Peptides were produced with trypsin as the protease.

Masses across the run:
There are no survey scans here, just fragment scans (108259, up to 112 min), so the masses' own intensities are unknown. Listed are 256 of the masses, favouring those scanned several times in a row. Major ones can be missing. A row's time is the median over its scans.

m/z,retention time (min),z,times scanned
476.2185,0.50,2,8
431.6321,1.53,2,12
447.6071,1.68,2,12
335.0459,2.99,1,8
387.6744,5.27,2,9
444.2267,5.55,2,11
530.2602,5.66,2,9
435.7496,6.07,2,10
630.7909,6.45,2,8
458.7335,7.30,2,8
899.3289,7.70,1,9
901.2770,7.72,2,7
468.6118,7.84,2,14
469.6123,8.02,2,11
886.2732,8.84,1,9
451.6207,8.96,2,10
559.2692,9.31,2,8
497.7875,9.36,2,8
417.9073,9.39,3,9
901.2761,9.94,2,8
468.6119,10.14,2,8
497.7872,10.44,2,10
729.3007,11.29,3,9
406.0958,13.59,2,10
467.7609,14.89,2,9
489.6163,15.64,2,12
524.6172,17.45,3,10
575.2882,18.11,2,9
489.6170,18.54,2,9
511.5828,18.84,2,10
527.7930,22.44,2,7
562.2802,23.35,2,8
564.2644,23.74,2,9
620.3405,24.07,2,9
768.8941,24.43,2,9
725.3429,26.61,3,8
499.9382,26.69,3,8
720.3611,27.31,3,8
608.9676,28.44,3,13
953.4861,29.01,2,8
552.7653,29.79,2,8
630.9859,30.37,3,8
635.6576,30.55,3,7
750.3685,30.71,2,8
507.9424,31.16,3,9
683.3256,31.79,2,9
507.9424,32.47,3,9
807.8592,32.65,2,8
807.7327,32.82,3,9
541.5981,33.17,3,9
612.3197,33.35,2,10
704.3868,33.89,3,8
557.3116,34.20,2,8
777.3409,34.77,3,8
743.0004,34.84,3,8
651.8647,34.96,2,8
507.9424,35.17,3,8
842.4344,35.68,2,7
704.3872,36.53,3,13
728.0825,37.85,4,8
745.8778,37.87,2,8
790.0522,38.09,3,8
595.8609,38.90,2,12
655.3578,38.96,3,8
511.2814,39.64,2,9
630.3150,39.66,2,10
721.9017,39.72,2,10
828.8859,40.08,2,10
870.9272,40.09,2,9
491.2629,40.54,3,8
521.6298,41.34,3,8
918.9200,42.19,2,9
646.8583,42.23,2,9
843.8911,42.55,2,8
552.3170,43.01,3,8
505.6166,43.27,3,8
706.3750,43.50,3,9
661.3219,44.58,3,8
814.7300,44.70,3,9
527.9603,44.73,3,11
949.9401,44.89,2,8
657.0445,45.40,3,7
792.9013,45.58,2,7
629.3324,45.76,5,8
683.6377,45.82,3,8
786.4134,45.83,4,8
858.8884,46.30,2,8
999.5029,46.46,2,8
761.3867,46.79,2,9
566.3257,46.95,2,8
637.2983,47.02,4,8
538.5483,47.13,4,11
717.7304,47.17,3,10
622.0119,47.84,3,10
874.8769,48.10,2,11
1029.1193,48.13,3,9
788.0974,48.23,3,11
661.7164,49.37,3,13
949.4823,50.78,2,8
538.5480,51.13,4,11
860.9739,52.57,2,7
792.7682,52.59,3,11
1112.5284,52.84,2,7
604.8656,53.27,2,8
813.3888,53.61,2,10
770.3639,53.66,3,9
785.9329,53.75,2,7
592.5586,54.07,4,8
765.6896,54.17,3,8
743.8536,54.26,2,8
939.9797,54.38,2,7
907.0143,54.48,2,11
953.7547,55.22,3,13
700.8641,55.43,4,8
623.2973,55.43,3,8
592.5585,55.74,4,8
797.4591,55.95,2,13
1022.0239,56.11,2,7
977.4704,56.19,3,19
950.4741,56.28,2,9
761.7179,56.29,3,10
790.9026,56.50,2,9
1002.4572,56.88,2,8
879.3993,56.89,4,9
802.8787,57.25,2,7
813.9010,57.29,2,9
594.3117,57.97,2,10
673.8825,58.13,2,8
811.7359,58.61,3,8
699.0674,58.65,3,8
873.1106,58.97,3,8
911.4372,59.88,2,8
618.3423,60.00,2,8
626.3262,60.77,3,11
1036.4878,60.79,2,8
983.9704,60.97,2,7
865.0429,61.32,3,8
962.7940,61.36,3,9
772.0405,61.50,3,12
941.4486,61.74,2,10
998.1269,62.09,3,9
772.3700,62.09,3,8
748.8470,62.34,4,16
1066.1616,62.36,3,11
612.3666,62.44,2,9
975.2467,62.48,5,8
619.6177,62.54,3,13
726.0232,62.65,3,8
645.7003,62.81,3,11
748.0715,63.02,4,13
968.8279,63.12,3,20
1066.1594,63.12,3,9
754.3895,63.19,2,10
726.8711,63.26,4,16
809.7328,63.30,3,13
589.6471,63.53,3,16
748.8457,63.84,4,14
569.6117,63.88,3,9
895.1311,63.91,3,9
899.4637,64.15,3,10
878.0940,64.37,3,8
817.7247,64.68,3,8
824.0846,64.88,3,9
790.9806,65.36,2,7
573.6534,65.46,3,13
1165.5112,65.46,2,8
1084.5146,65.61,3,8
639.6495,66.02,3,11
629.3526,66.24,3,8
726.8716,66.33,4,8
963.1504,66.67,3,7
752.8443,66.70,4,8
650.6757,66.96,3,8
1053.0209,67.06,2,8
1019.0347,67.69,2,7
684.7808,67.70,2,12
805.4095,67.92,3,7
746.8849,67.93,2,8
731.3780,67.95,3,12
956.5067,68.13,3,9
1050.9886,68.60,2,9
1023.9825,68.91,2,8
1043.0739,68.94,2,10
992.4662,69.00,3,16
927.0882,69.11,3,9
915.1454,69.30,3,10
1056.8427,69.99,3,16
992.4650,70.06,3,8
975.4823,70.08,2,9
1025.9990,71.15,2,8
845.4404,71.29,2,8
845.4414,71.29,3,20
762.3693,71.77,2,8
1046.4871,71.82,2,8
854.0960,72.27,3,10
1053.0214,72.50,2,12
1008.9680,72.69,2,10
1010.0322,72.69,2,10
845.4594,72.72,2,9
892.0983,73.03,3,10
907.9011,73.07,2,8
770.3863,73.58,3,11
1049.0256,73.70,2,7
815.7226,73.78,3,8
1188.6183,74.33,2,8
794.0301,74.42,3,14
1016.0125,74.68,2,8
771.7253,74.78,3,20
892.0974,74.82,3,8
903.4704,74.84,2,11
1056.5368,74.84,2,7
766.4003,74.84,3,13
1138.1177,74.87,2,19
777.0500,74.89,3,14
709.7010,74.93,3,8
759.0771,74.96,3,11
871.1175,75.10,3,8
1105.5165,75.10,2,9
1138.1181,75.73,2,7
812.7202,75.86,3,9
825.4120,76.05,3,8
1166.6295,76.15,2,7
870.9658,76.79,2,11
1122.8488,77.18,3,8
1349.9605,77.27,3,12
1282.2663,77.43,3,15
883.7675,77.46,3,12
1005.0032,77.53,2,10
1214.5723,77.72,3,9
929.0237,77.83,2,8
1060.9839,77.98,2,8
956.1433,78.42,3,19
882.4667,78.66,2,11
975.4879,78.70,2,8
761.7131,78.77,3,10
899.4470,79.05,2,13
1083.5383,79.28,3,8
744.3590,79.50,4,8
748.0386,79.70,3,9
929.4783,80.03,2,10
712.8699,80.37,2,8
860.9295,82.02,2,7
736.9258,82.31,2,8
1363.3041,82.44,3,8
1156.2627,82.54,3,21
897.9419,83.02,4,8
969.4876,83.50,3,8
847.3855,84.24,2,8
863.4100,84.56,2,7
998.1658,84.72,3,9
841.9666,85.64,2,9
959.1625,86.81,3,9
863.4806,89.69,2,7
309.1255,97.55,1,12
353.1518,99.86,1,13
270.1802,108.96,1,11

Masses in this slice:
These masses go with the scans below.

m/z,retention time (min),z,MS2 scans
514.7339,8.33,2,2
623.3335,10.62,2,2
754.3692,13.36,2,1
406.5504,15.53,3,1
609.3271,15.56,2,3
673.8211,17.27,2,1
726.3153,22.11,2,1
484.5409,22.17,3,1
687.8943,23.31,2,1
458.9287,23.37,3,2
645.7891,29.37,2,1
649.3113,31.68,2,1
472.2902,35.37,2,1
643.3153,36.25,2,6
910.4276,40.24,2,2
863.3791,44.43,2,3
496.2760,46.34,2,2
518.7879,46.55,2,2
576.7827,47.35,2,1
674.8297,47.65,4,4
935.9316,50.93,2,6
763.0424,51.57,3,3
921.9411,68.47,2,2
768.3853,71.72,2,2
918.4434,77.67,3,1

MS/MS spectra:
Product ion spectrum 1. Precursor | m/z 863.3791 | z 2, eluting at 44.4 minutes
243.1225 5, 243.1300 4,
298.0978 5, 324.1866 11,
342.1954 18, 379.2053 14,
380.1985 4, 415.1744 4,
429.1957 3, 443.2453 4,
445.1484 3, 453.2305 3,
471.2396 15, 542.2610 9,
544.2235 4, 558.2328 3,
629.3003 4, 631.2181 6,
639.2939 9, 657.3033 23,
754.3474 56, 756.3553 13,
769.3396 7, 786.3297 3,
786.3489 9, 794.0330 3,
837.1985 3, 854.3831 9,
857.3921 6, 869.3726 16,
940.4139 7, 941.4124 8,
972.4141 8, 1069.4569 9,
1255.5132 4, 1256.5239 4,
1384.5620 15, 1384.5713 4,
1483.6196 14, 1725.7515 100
What each peak is: y3 379.2053; y4 542.2610; y6 754.3474; y7 869.3726; y8 940.4139; y11 1255.5132; y12 1384.5620; y13 1483.6196; b2 243.1300; b3 342.1954; b4 471.2396; b6 657.3033; b7 786.3489; b8 857.3921; b9 972.4141; b10 1069.4569; b3-H2O 324.1866; b4-H2O 453.2305; b6-H2O 639.2939; a4 443.2453; parent-H2O 2+ 854.3831; parent 1725.7515; y8 isotope 941.4124; y11 isotope 1256.5239
Candidate: ELVEGEEADPDYFGR
Confidence: 99%

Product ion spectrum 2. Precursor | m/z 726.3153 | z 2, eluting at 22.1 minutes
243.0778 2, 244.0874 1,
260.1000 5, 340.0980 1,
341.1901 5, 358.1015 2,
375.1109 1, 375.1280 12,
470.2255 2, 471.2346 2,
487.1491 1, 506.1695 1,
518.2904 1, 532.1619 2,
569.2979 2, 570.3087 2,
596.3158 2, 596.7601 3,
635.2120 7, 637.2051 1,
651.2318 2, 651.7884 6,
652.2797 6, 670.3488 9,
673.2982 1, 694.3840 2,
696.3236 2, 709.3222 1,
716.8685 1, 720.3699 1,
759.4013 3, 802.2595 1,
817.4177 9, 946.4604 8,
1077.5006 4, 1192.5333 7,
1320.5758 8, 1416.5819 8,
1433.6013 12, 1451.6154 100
What each peak is: y3 341.1901; y4 470.2255; y5 569.2979; y6 670.3488; y7 817.4177; y8 946.4604; y9 1077.5006; y10 1192.5333; y10 2+ 596.7601; y11 1320.5758; b2 260.1000; b3 375.1280; b4 506.1695; b5 635.2120; y11-H2O 2+ 651.7884; y11-NH3 2+ 652.2797; b2-NH3 243.0778; b3-NH3 358.1015; parent 1451.6154
Candidate: MQDMEFTVEHGK
Confidence: 99%

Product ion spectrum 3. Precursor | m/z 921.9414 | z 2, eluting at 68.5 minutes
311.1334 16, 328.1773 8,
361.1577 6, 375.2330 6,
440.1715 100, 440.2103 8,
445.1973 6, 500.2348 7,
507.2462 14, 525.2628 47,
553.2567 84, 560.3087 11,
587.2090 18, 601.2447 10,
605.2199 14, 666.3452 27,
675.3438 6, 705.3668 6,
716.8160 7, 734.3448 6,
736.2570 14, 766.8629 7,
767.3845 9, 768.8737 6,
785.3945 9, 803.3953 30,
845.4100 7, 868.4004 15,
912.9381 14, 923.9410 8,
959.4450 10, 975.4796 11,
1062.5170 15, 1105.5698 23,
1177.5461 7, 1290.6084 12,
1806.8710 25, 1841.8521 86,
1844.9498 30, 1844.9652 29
What each peak is: y3 375.2330; y5 560.3087; y6 675.3438; y7 803.3953; y9 975.4796; y10 1062.5170; y11 1177.5461; y12 1290.6084; y14 2+ 766.8629; b3 311.1334; b4 440.1715; b5 553.2567; b6 666.3452; b8 868.4004; y7-H2O 785.3945; a5 525.2628; parent-H2O 2+ 912.9381
Candidate: (-17.03)-QAQEILDSATQDANSIR
Confidence: 99%

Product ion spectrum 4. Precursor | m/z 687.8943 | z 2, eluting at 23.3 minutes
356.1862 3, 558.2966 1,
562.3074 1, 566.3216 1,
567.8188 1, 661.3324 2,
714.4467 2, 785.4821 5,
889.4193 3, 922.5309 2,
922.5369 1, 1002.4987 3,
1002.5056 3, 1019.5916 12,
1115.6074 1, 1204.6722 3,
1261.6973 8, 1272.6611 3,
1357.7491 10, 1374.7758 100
What each peak is: y7 714.4467; y8 785.4821; y9 922.5369; y10 1019.5916; y12 1204.6722; y13 1261.6973; b4 356.1862; b7 661.3324; b10 889.4193; b11 1002.5056; b12 2+ 558.2966; parent 1374.7758
Candidate: LGANPHANGGLLLK
Confidence: 99%

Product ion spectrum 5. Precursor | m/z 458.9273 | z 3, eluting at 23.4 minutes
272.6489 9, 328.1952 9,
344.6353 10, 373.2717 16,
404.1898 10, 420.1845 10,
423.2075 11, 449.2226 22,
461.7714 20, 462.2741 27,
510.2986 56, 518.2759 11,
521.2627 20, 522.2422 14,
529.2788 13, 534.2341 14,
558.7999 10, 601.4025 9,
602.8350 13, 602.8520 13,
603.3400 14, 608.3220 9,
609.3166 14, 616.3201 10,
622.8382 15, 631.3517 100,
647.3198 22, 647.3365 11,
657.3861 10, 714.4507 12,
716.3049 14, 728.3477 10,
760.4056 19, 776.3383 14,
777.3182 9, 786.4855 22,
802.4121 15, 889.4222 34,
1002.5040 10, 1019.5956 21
The same neutral mass as scan 4, at another charge and at about the same time. Shared peaks include scan 4's b10, b11, y7 and y10.
What each peak is: y7 714.4507; y9 2+ 461.7714; y10 1019.5956; y10 2+ 510.2986; y12 2+ 602.8520; y13 2+ 631.3517; b10 889.4222; b11 1002.5040; y13-NH3 2+ 622.8382
Candidate: LGANPHANGGLLLK
Confidence: 99%

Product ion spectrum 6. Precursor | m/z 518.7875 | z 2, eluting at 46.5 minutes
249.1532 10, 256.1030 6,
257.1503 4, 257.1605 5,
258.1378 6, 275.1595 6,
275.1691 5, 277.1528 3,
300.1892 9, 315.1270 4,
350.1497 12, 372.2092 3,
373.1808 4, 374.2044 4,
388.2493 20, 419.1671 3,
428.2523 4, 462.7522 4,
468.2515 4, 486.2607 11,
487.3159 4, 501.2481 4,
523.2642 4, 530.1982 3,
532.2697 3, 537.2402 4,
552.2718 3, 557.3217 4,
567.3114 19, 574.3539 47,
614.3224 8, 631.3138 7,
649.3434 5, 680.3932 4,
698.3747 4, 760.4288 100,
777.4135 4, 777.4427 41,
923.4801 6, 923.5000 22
What each peak is: y2 275.1691; y3 388.2493; y4 487.3159; y5 574.3539; y6 760.4288; y7 923.5000; b2 277.1528; b5 649.3434; y2-H2O 257.1605; y2-NH3 258.1378; y5-NH3 557.3217; y6-NH3 2+ 372.2092; b5-H2O 631.3138; a2 249.1532; internal SVL 300.1892; internal YW 350.1497
Candidate: IYWSVLQK
Confidence: 99%

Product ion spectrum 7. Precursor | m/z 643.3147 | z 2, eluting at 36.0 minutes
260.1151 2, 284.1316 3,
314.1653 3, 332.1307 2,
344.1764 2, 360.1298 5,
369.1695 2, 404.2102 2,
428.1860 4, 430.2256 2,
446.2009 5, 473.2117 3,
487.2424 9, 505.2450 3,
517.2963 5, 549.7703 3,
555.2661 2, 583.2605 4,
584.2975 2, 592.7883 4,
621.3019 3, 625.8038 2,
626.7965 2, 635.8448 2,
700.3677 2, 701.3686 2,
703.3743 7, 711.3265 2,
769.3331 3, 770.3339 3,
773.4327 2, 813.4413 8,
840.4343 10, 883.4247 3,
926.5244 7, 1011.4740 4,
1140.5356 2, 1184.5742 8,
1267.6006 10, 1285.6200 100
What each peak is: no assignments
Candidate: unassigned

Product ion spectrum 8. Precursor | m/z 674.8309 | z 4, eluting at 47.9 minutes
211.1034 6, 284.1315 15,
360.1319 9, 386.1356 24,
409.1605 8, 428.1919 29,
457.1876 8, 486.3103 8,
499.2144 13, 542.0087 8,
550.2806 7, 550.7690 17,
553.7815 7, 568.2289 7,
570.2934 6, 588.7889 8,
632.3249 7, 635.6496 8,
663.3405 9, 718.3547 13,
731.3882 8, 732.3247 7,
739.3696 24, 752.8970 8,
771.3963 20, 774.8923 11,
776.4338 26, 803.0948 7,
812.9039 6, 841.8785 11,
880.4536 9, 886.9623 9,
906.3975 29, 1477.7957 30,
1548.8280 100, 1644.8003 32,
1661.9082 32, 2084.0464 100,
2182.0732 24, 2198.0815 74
What each peak is: y13 1644.8003; y17 2084.0464; y18 2198.0815; b3 386.1356; b4 499.2144; b8-H2O 906.3975
Candidate: C(+39.99)ELINPDVKPAPQELQDKHYYR
Confidence: 40%
Competing matches: something else (60%)

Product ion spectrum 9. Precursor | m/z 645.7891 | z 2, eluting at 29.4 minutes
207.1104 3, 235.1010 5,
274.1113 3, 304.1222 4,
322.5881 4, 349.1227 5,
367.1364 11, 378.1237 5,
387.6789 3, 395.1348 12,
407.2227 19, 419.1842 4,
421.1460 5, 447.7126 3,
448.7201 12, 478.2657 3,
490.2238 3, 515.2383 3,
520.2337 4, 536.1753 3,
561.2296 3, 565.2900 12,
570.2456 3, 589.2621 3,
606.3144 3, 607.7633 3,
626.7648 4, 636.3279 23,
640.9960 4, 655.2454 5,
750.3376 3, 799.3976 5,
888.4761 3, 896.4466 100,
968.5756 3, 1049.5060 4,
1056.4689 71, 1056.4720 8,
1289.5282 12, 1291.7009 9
What each peak is: y3 407.2227; y4 478.2657; y5 565.2900; y6 636.3279; y7 799.3976; y8 896.4466; y8 2+ 448.7201; y9 1056.4720; b2 235.1010; b3 395.1348; b5 655.2454; y9-NH3 2+ 520.2337; a2 207.1104; a3 367.1364; internal PYASA 490.2238
Candidate: SFC(+57.02)PYASAPYK
Confidence: 99%

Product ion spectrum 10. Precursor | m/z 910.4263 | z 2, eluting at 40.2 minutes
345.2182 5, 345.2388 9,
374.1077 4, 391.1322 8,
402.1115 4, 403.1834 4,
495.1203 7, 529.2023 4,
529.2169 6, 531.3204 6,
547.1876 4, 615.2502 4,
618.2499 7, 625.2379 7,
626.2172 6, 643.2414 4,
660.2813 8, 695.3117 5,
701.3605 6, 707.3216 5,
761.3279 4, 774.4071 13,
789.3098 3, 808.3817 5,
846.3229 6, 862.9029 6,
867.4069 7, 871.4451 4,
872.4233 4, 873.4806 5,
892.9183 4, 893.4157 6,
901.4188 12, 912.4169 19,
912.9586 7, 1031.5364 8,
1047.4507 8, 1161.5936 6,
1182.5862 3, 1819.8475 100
What each peak is: y3 345.2182; y5 531.3204; y7 774.4071; y8 873.4806; y10 1031.5364; y13 2+ 701.3605; b5 547.1876; b6 660.2813; b7 789.3098; b8 846.3229; b4-NH3 402.1115; b6-NH3 643.2414; parent-H2O 2+ 901.4188; parent 1819.8475
Candidate: SNGC(+57.02)QIEGTVENSVIGR
Confidence: 99%

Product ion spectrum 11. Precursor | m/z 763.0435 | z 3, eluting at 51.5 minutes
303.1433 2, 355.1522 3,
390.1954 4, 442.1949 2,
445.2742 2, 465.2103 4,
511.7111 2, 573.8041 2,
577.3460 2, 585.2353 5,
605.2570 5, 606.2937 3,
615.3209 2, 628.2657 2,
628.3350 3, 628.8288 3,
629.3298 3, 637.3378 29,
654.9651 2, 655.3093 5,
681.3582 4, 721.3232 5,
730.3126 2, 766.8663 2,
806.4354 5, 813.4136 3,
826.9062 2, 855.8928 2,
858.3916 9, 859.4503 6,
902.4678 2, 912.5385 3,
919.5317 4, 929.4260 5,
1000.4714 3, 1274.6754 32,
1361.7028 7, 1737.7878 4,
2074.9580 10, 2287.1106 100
What each peak is: y5 606.2937; y6 721.3232; y7 858.3916; y8 929.4260; y8 2+ 465.2103; y9 1000.4714; y15 2+ 855.8928; y18 2074.9580; b5 577.3460; parent 2287.1106
Candidate: VLLHNTFGEYLAAHDMTQAR
Confidence: 90%

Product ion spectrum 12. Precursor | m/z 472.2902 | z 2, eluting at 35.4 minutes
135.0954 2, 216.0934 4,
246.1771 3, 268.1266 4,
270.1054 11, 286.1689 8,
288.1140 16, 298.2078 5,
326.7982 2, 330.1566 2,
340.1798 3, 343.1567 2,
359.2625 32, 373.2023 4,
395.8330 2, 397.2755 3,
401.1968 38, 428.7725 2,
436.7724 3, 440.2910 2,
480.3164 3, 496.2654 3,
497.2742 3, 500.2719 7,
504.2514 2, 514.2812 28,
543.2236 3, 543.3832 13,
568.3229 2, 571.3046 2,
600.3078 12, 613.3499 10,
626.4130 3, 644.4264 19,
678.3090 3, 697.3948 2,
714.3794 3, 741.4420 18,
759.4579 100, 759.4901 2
What each peak is: y2 246.1771; y3 359.2625; y5 543.3832; y6 644.4264; y7 759.4579; y8 2+ 436.7724; b4 401.1968; y6-H2O 626.4130; y7-H2O 741.4420; a4 373.2023; internal DTA-H2O 270.1054; internal DTA 288.1140; internal AIL 298.2078; internal AILV 397.2755
Candidate: AIDTAILVK
Confidence: 99%

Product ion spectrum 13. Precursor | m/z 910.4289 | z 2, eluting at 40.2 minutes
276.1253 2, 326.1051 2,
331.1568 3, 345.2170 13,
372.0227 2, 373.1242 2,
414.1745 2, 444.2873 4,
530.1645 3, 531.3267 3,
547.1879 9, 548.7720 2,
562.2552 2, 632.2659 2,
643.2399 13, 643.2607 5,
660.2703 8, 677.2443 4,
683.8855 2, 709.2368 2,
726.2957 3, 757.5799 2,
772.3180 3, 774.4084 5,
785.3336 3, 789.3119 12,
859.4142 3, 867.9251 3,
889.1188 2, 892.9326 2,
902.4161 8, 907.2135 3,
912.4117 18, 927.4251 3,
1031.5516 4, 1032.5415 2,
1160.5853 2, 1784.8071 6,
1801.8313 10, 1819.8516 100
The same precursor as scan 10 and at about the same time. Shared peaks include that scan's b5, b6, b7, y3, y5, y7 and y10.
What each peak is: y3 345.2170; y4 444.2873; y5 531.3267; y7 774.4084; y10 1031.5516; y11 1160.5853; b5 547.1879; b6 660.2703; b7 789.3119; b5-NH3 530.1645; b6-NH3 643.2607; parent 1819.8516
Candidate: SNGC(+57.02)QIEGTVENSVIGR
Confidence: 90%

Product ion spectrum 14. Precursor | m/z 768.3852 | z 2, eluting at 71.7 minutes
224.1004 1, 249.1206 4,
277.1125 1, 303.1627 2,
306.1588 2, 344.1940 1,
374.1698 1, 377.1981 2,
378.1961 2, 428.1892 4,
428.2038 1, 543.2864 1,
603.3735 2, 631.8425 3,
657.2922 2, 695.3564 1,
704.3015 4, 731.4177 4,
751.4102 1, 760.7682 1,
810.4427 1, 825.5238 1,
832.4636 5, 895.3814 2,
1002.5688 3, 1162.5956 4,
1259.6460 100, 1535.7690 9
What each peak is: y2 306.1588; y3 377.1981; y6 731.4177; y7 832.4636; y9 1002.5688; y10 1162.5956; y11 1259.6460; b2 277.1125; b3 374.1698; b6 704.3015; a2 249.1206; parent 1535.7690
Candidate: FEPC(+57.02)GLTQLIAMR
Confidence: 99%

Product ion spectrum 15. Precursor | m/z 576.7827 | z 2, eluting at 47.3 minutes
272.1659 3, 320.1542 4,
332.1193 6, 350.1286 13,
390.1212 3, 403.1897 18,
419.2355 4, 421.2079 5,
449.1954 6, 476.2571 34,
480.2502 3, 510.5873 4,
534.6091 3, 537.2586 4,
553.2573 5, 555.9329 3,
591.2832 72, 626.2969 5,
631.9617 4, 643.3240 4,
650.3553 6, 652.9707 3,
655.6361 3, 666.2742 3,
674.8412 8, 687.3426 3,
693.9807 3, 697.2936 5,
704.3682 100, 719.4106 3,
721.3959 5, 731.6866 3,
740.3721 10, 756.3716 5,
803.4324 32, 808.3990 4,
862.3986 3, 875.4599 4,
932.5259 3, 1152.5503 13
What each peak is: y2 272.1659; y3 419.2355; y4 476.2571; y5 591.2832; y6 704.3682; y7 803.4324; b3 350.1286; b4 449.1954; y6-NH3 687.3426; b3-H2O 332.1193; parent 1152.5503; internal GYV 320.1542
Candidate: EGYVLDGFPR
Confidence: 99%

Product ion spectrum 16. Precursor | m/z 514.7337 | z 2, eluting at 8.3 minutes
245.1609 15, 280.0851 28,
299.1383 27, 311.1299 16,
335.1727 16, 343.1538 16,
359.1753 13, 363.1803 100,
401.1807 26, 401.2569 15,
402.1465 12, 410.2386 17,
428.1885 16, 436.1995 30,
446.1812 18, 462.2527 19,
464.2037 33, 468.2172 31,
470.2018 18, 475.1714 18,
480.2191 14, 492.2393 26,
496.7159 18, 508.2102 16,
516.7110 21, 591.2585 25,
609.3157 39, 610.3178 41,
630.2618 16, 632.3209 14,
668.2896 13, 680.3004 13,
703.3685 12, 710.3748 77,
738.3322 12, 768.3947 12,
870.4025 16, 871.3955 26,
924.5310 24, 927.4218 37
What each peak is: y3 363.1803; y4 462.2527; y5 609.3157; y6 710.3748; y7 870.4025; y8 927.4218; b4-H2O 402.1465
Candidate: TGC(+57.02)TFVSEK
Confidence: 99%

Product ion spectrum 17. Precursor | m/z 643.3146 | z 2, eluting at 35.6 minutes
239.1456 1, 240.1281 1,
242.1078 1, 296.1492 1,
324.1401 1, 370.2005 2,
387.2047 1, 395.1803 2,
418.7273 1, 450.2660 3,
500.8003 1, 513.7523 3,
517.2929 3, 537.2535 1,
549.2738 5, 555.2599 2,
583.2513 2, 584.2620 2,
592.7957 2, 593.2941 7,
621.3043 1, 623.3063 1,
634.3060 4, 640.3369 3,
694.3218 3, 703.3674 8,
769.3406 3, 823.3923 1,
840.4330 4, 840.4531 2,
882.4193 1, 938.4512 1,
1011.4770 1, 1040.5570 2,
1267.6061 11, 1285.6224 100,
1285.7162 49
What each peak is: no assignments
Candidate: unknown

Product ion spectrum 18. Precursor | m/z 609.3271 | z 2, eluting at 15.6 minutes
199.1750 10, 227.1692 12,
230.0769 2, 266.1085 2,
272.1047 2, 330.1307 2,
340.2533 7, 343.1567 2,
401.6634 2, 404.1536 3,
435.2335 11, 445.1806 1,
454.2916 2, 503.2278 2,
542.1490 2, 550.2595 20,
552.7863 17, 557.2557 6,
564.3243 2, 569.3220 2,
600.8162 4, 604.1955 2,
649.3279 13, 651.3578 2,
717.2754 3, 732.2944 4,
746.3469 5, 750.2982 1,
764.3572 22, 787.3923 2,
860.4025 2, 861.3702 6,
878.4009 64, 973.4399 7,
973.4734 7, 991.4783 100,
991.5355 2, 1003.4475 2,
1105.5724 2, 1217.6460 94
What each peak is: y3 435.2335; y4 550.2595; y5 649.3279; y6 764.3572; y7 878.4009; y8 991.4783; y9 2+ 552.7863; b2 227.1692; b3 340.2533; b4 454.2916; b5 569.3220; y6-H2O 746.3469; y7-H2O 860.4025; y7-NH3 861.3702; y8-H2O 973.4734; b6-NH3 651.3578; a2 199.1750; parent-NH3 2+ 600.8162; parent 1217.6460; internal ND 230.0769; internal IND 343.1567; internal DC(+57.02)K 404.1536
Candidate: LIINDVDC(+57.02)KK
Confidence: 99%

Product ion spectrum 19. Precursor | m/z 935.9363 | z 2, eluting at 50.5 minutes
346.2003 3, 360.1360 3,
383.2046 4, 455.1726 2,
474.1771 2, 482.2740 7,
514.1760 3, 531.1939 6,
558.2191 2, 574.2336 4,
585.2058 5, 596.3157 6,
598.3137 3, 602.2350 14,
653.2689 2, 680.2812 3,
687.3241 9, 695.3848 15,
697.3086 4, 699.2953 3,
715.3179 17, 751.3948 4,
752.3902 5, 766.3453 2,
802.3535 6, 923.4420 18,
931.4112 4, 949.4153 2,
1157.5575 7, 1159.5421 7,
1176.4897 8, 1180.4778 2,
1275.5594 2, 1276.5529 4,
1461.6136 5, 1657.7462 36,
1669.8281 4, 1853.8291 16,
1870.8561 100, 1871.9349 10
What each peak is: y9 1176.4897; y10 1275.5594; y11 1461.6136; y13 1657.7462; b5 596.3157; b6 695.3848; parent 1870.8561
Candidate: NVPVWVPDNC(+57.02)IQC(+57.02)NR
Confidence: 60%
Competing matches: something else (40%)

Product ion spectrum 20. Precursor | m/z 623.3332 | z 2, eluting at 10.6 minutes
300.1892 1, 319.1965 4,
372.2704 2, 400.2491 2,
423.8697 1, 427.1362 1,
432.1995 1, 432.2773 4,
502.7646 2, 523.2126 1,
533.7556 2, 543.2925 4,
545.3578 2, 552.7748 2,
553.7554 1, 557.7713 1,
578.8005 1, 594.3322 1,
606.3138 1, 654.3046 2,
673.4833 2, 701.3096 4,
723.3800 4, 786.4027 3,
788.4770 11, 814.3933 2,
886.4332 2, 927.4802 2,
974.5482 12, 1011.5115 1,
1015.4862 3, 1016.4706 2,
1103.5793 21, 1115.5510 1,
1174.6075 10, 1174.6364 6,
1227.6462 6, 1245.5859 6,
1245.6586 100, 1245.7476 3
What each peak is: y3 319.1965; y4 432.2773; y5 545.3578; y7 788.4770; y9 974.5482; y10 1103.5793; y11 1174.6364; b7 701.3096; b8 814.3933; b9 927.4802; y10-H2O 2+ 543.2925; b10-NH3 1011.5115; parent 1245.6586
Candidate: AAEGEDKLLTAK
Confidence: 99%

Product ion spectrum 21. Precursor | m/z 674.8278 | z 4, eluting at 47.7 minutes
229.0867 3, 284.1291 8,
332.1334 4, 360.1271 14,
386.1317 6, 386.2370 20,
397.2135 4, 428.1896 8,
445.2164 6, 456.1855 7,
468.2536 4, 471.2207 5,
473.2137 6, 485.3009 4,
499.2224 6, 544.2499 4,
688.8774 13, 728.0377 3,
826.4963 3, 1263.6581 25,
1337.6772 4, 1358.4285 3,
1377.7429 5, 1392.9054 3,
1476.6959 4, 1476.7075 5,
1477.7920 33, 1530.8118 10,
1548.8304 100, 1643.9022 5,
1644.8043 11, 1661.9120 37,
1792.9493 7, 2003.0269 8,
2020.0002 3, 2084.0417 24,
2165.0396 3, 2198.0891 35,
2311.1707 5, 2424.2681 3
What each peak is: y11 1476.7075; y13 1644.8043; y17 2084.0417; y18 2198.0891; y19 2311.1707; y20 2424.2681; b3 386.1317; b4 499.2224; internal DKHY 544.2499
Candidate: C(+39.99)ELINPDVKPAPQELQDKHYYR
Confidence: 40%
Competing matches: something else (60%)

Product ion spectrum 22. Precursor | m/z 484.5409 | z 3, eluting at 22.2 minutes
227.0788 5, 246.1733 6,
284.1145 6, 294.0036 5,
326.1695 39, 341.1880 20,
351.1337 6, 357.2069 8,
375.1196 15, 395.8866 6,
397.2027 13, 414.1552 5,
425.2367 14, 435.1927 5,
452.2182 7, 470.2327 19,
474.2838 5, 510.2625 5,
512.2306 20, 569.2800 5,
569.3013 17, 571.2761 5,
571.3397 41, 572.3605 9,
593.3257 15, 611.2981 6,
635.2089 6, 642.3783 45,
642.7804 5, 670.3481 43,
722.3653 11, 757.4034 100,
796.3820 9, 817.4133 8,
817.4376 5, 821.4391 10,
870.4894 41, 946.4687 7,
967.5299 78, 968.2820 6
Same neutral mass as scan 2, at another charge and at about the same time. The peaks in common include scan 2's b5, y3, y4, y5, y6, y7 and y8.
What each peak is: y3 341.1880; y4 470.2327; y5 569.3013; y6 670.3481; y7 817.4133; y8 946.4687; b5 635.2089; y4-H2O 452.2182
Candidate: MQDMEFTVEHGK
Confidence: 99%

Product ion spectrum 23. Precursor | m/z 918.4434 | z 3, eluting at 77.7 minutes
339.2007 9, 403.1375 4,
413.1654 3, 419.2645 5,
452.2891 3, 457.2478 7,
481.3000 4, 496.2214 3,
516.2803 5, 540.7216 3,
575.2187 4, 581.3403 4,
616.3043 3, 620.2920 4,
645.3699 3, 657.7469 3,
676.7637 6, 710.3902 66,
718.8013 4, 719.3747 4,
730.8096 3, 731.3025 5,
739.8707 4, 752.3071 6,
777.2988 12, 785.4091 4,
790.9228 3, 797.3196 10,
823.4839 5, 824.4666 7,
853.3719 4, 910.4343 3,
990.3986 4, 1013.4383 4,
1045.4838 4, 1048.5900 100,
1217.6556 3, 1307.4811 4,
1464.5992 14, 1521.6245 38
What each peak is: y4 457.2478; y7 710.3902; y8 823.4839; y10 1048.5900; y11 2+ 581.3403; y13 2+ 645.3699; b4 403.1375; b6 575.2187; b8 731.3025; b14 1464.5992; b15 1521.6245; y10-NH3 2+ 516.2803; internal LPQ 339.2007
Candidate: ANGC(+57.02)TAGVDNFEDLGALPQLPGVGPQR
Confidence: 90%

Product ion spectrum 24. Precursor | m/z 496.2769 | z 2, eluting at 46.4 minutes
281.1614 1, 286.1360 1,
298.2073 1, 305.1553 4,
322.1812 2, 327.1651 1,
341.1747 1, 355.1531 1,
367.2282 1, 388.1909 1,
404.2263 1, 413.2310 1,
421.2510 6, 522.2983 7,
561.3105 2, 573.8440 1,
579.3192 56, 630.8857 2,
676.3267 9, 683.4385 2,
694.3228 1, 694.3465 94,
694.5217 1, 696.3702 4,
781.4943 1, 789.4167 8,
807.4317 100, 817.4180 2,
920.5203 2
What each peak is: y2 322.1812; y3 421.2510; y4 522.2983; y5 579.3192; y6 694.3465; y7 807.4317; y7 2+ 404.2263; y8 920.5203; b3 298.2073; b4 413.2310; y2-NH3 305.1553; y5-H2O 561.3105; y5-H2O 2+ 281.1614; y6-H2O 676.3267; y7-H2O 789.4167; internal LDG 286.1360
Candidate: AILDGTVFR
Confidence: 99%

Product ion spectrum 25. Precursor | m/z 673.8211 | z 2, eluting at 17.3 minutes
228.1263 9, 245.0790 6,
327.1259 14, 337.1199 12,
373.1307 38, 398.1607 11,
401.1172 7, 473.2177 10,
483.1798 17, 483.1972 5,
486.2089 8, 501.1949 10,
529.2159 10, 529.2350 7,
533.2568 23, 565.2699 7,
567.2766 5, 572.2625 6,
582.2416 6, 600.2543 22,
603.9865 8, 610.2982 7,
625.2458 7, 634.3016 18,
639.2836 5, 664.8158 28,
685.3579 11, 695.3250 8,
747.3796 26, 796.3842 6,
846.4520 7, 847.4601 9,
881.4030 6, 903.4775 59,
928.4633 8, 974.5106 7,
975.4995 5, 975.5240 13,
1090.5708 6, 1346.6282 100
What each peak is: y5 533.2568; y6 634.3016; y7 747.3796; y8 846.4520; y9 903.4775; y10 974.5106; b4 373.1307; b6 501.1949; b7 600.2543; b6-H2O 483.1798; b7-H2O 582.2416; b8-H2O 695.3250; b9-H2O 796.3842; a7 572.2625; parent-H2O 2+ 664.8158; parent 1346.6282
Candidate: AGEDAGVLTEEGAK
Confidence: 90%

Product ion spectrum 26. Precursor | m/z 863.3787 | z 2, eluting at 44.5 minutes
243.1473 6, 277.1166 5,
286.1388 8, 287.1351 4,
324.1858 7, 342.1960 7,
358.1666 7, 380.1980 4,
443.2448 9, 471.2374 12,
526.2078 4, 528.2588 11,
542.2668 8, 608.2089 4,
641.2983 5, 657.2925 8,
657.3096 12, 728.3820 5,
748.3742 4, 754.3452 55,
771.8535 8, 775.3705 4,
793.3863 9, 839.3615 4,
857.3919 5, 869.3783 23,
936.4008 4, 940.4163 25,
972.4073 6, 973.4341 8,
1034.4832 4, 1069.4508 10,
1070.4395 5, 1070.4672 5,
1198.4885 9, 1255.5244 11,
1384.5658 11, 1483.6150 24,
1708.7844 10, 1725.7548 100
The same precursor as scan 1 and at about the same time. Recurring here: scan 1's b10, y4, y6, y7, y8, y11, y12 and y13.
What each peak is: y4 542.2668; y5 657.2925; y6 754.3452; y7 869.3783; y8 940.4163; y10 1198.4885; y11 1255.5244; y12 1384.5658; y13 1483.6150; b3 342.1960; b4 471.2374; b5 528.2588; b6 657.3096; b8 857.3919; b9 972.4073; b10 1069.4508; b3-H2O 324.1858; b8-H2O 839.3615; a4 443.2448; parent 1725.7548; internal VEG 286.1388
Candidate: ELVEGEEADPDYFGR
Confidence: 99%

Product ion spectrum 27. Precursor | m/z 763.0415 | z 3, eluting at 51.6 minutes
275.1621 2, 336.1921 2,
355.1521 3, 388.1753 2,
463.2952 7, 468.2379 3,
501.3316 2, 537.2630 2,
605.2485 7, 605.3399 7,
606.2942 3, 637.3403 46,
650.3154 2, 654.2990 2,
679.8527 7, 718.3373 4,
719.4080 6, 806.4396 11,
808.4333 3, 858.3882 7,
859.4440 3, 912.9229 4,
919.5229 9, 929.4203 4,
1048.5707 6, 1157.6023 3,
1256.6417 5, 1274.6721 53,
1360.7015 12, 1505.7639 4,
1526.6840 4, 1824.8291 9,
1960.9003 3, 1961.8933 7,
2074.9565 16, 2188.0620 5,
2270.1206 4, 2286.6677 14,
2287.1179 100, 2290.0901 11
The same precursor as scan 11 and at about the same time. Shared peaks include that scan's y5, y7, y8 and y18.
What each peak is: y5 606.2942; y7 858.3882; y8 929.4203; y16 1824.8291; y16 2+ 912.9229; y17 1961.8933; y18 2074.9565; y19 2188.0620; b4 463.2952; b12 2+ 679.8527; b7-NH3 808.4333; parent 2287.1179
Candidate: VLLHNTFGEYLAAHDMTQAR
Confidence: 90%
Probably mixed in: YSPQEISAM(+15.99)ILQK, 2+, precursor 762.39. Ions: b6 718.3373; y6 719.4080; y7 806.4396; y8 919.5229; y9 1048.5707; y12 1360.7015

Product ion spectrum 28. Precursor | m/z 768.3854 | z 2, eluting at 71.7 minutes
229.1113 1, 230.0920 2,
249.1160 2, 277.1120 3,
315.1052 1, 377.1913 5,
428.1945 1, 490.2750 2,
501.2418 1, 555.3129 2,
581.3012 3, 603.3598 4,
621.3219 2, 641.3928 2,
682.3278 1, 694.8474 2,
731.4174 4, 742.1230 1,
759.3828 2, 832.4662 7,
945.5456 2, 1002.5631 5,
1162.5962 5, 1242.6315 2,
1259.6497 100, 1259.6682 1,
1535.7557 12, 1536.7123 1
Same precursor as scan 14 and at about the same time. Recurring here: scan 14's b2, y3, y6, y7, y9, y10 and y11.
What each peak is: y3 377.1913; y4 490.2750; y5 603.3598; y6 731.4174; y7 832.4662; y8 945.5456; y9 1002.5631; y10 1162.5962; y11 1259.6497; y12 2+ 694.8474; b2 277.1120; y11-NH3 1242.6315; y11-H2O 2+ 621.3219; parent-H2O 2+ 759.3828; parent 1535.7557; internal PC(+57.02)GL 428.1945
Candidate: FEPC(+57.02)GLTQLIAMR
Confidence: 99%

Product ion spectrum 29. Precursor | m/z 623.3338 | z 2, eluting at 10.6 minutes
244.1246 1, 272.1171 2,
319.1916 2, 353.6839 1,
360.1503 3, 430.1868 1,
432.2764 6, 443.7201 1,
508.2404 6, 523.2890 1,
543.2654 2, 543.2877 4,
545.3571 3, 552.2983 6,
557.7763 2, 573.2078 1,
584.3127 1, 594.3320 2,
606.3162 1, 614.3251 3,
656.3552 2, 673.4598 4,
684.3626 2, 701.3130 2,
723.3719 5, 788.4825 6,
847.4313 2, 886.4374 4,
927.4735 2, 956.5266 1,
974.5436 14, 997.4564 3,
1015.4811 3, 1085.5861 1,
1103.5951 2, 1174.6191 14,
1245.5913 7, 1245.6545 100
Same precursor as scan 20 and at about the same time. Shared peaks include scan 20's b9, y3, y4, y5, y7, y9, y10 and y11.
What each peak is: y3 319.1916; y4 432.2764; y5 545.3571; y6 673.4598; y7 788.4825; y9 974.5436; y10 1103.5951; y10 2+ 552.2983; y11 1174.6191; b3 272.1171; b6 573.2078; b7 701.3130; b9 927.4735; y9-H2O 956.5266; y10-H2O 1085.5861; y10-H2O 2+ 543.2877; a3 244.1246; parent-H2O 2+ 614.3251; parent 1245.6545; internal GEDK 430.1868
Candidate: AAEGEDKLLTAK
Confidence: 99%

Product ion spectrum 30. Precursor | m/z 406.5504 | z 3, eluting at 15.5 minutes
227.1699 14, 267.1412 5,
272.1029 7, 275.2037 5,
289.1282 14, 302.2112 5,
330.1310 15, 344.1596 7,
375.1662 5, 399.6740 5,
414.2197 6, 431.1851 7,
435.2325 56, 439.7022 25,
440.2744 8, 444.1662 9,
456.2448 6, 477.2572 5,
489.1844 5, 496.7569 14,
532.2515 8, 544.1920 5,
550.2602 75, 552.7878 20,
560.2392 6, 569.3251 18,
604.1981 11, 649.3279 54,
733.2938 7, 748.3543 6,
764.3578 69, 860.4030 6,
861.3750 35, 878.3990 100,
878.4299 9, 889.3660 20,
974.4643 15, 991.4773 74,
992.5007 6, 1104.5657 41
Same neutral mass as scan 18, at another charge and at about the same time. Shared peaks include scan 18's b5, y3, y4, y5, y6, y7, y8 and y9 2+.
What each peak is: y2 275.2037; y3 435.2325; y4 550.2602; y5 649.3279; y6 764.3578; y7 878.3990; y7 2+ 439.7022; y8 991.4773; y9 1104.5657; y9 2+ 552.7878; b2 227.1699; b5 569.3251; y4-H2O 532.2515; y7-NH3 861.3750; y7-NH3 2+ 431.1851; y8-NH3 974.4643; internal C(+57.02)K 289.1282; internal NDVD 444.1662; internal IIND 456.2448
Candidate: LIINDVDC(+57.02)KK
Confidence: 99%

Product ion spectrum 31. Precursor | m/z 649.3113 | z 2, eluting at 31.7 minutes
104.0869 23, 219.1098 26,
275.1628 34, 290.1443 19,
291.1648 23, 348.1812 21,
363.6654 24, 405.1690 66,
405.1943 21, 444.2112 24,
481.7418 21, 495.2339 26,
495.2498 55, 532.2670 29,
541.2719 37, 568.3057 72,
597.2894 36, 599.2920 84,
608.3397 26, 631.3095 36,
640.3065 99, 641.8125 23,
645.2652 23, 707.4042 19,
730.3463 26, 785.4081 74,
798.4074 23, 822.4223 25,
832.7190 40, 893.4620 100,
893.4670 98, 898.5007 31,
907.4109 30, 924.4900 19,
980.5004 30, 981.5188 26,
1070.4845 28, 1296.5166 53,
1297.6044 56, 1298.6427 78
What each peak is: y3 291.1648; y4 348.1812; y5 495.2498; y6 608.3397; y7 707.4042; y8 822.4223; y10 980.5004; y11 2+ 541.2719; y10-H2O 2+ 481.7418; y11-H2O 2+ 532.2670; y12-NH3 2+ 597.2894; parent-H2O 2+ 640.3065
Candidate: SETGTDVLFGSGK
Confidence: 99%

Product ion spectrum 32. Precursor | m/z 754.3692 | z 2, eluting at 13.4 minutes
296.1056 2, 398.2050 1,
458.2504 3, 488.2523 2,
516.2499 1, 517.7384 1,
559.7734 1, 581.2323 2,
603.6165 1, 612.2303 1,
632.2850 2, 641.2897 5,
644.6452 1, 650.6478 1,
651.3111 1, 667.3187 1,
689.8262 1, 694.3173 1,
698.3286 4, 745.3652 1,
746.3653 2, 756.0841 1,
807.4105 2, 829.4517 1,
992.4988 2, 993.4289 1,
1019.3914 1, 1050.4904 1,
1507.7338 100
What each peak is: y7 829.4517; y8 992.4988; y10 2+ 641.2897; b4 516.2499; b6 807.4105; b8 1050.4904; y8-NH3 2+ 488.2523; y10-H2O 2+ 632.2850; parent-H2O 2+ 745.3652
Candidate: IIEC(+57.02)YKENPDVK
Confidence: 90%

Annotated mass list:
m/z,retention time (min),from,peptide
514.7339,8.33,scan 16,TGC(+57.02)TFVSEK
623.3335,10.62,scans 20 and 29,AAEGEDKLLTAK
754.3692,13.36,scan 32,IIEC(+57.02)YKENPDVK
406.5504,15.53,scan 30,LIINDVDC(+57.02)KK
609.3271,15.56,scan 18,LIINDVDC(+57.02)KK
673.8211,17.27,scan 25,AGEDAGVLTEEGAK
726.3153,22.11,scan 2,MQDMEFTVEHGK
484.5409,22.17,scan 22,MQDMEFTVEHGK
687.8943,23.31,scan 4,LGANPHANGGLLLK
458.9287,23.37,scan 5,LGANPHANGGLLLK
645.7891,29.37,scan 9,SFC(+57.02)PYASAPYK
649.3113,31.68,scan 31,SETGTDVLFGSGK
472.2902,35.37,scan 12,AIDTAILVK
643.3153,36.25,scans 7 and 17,unassigned
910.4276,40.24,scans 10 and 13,SNGC(+57.02)QIEGTVENSVIGR
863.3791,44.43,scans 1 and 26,ELVEGEEADPDYFGR
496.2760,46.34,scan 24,AILDGTVFR
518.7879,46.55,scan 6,IYWSVLQK
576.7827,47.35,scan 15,EGYVLDGFPR
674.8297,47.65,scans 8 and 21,C(+39.99)ELINPDVKPAPQELQDKHYYR (only a guess)
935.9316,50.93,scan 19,NVPVWVPDNC(+57.02)IQC(+57.02)NR (uncertain)
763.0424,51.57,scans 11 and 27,VLLHNTFGEYLAAHDMTQAR
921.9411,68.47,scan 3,(-17.03)-QAQEILDSATQDANSIR
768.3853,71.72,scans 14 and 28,FEPC(+57.02)GLTQLIAMR
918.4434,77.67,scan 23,ANGC(+57.02)TAGVDNFEDLGALPQLPGVGPQR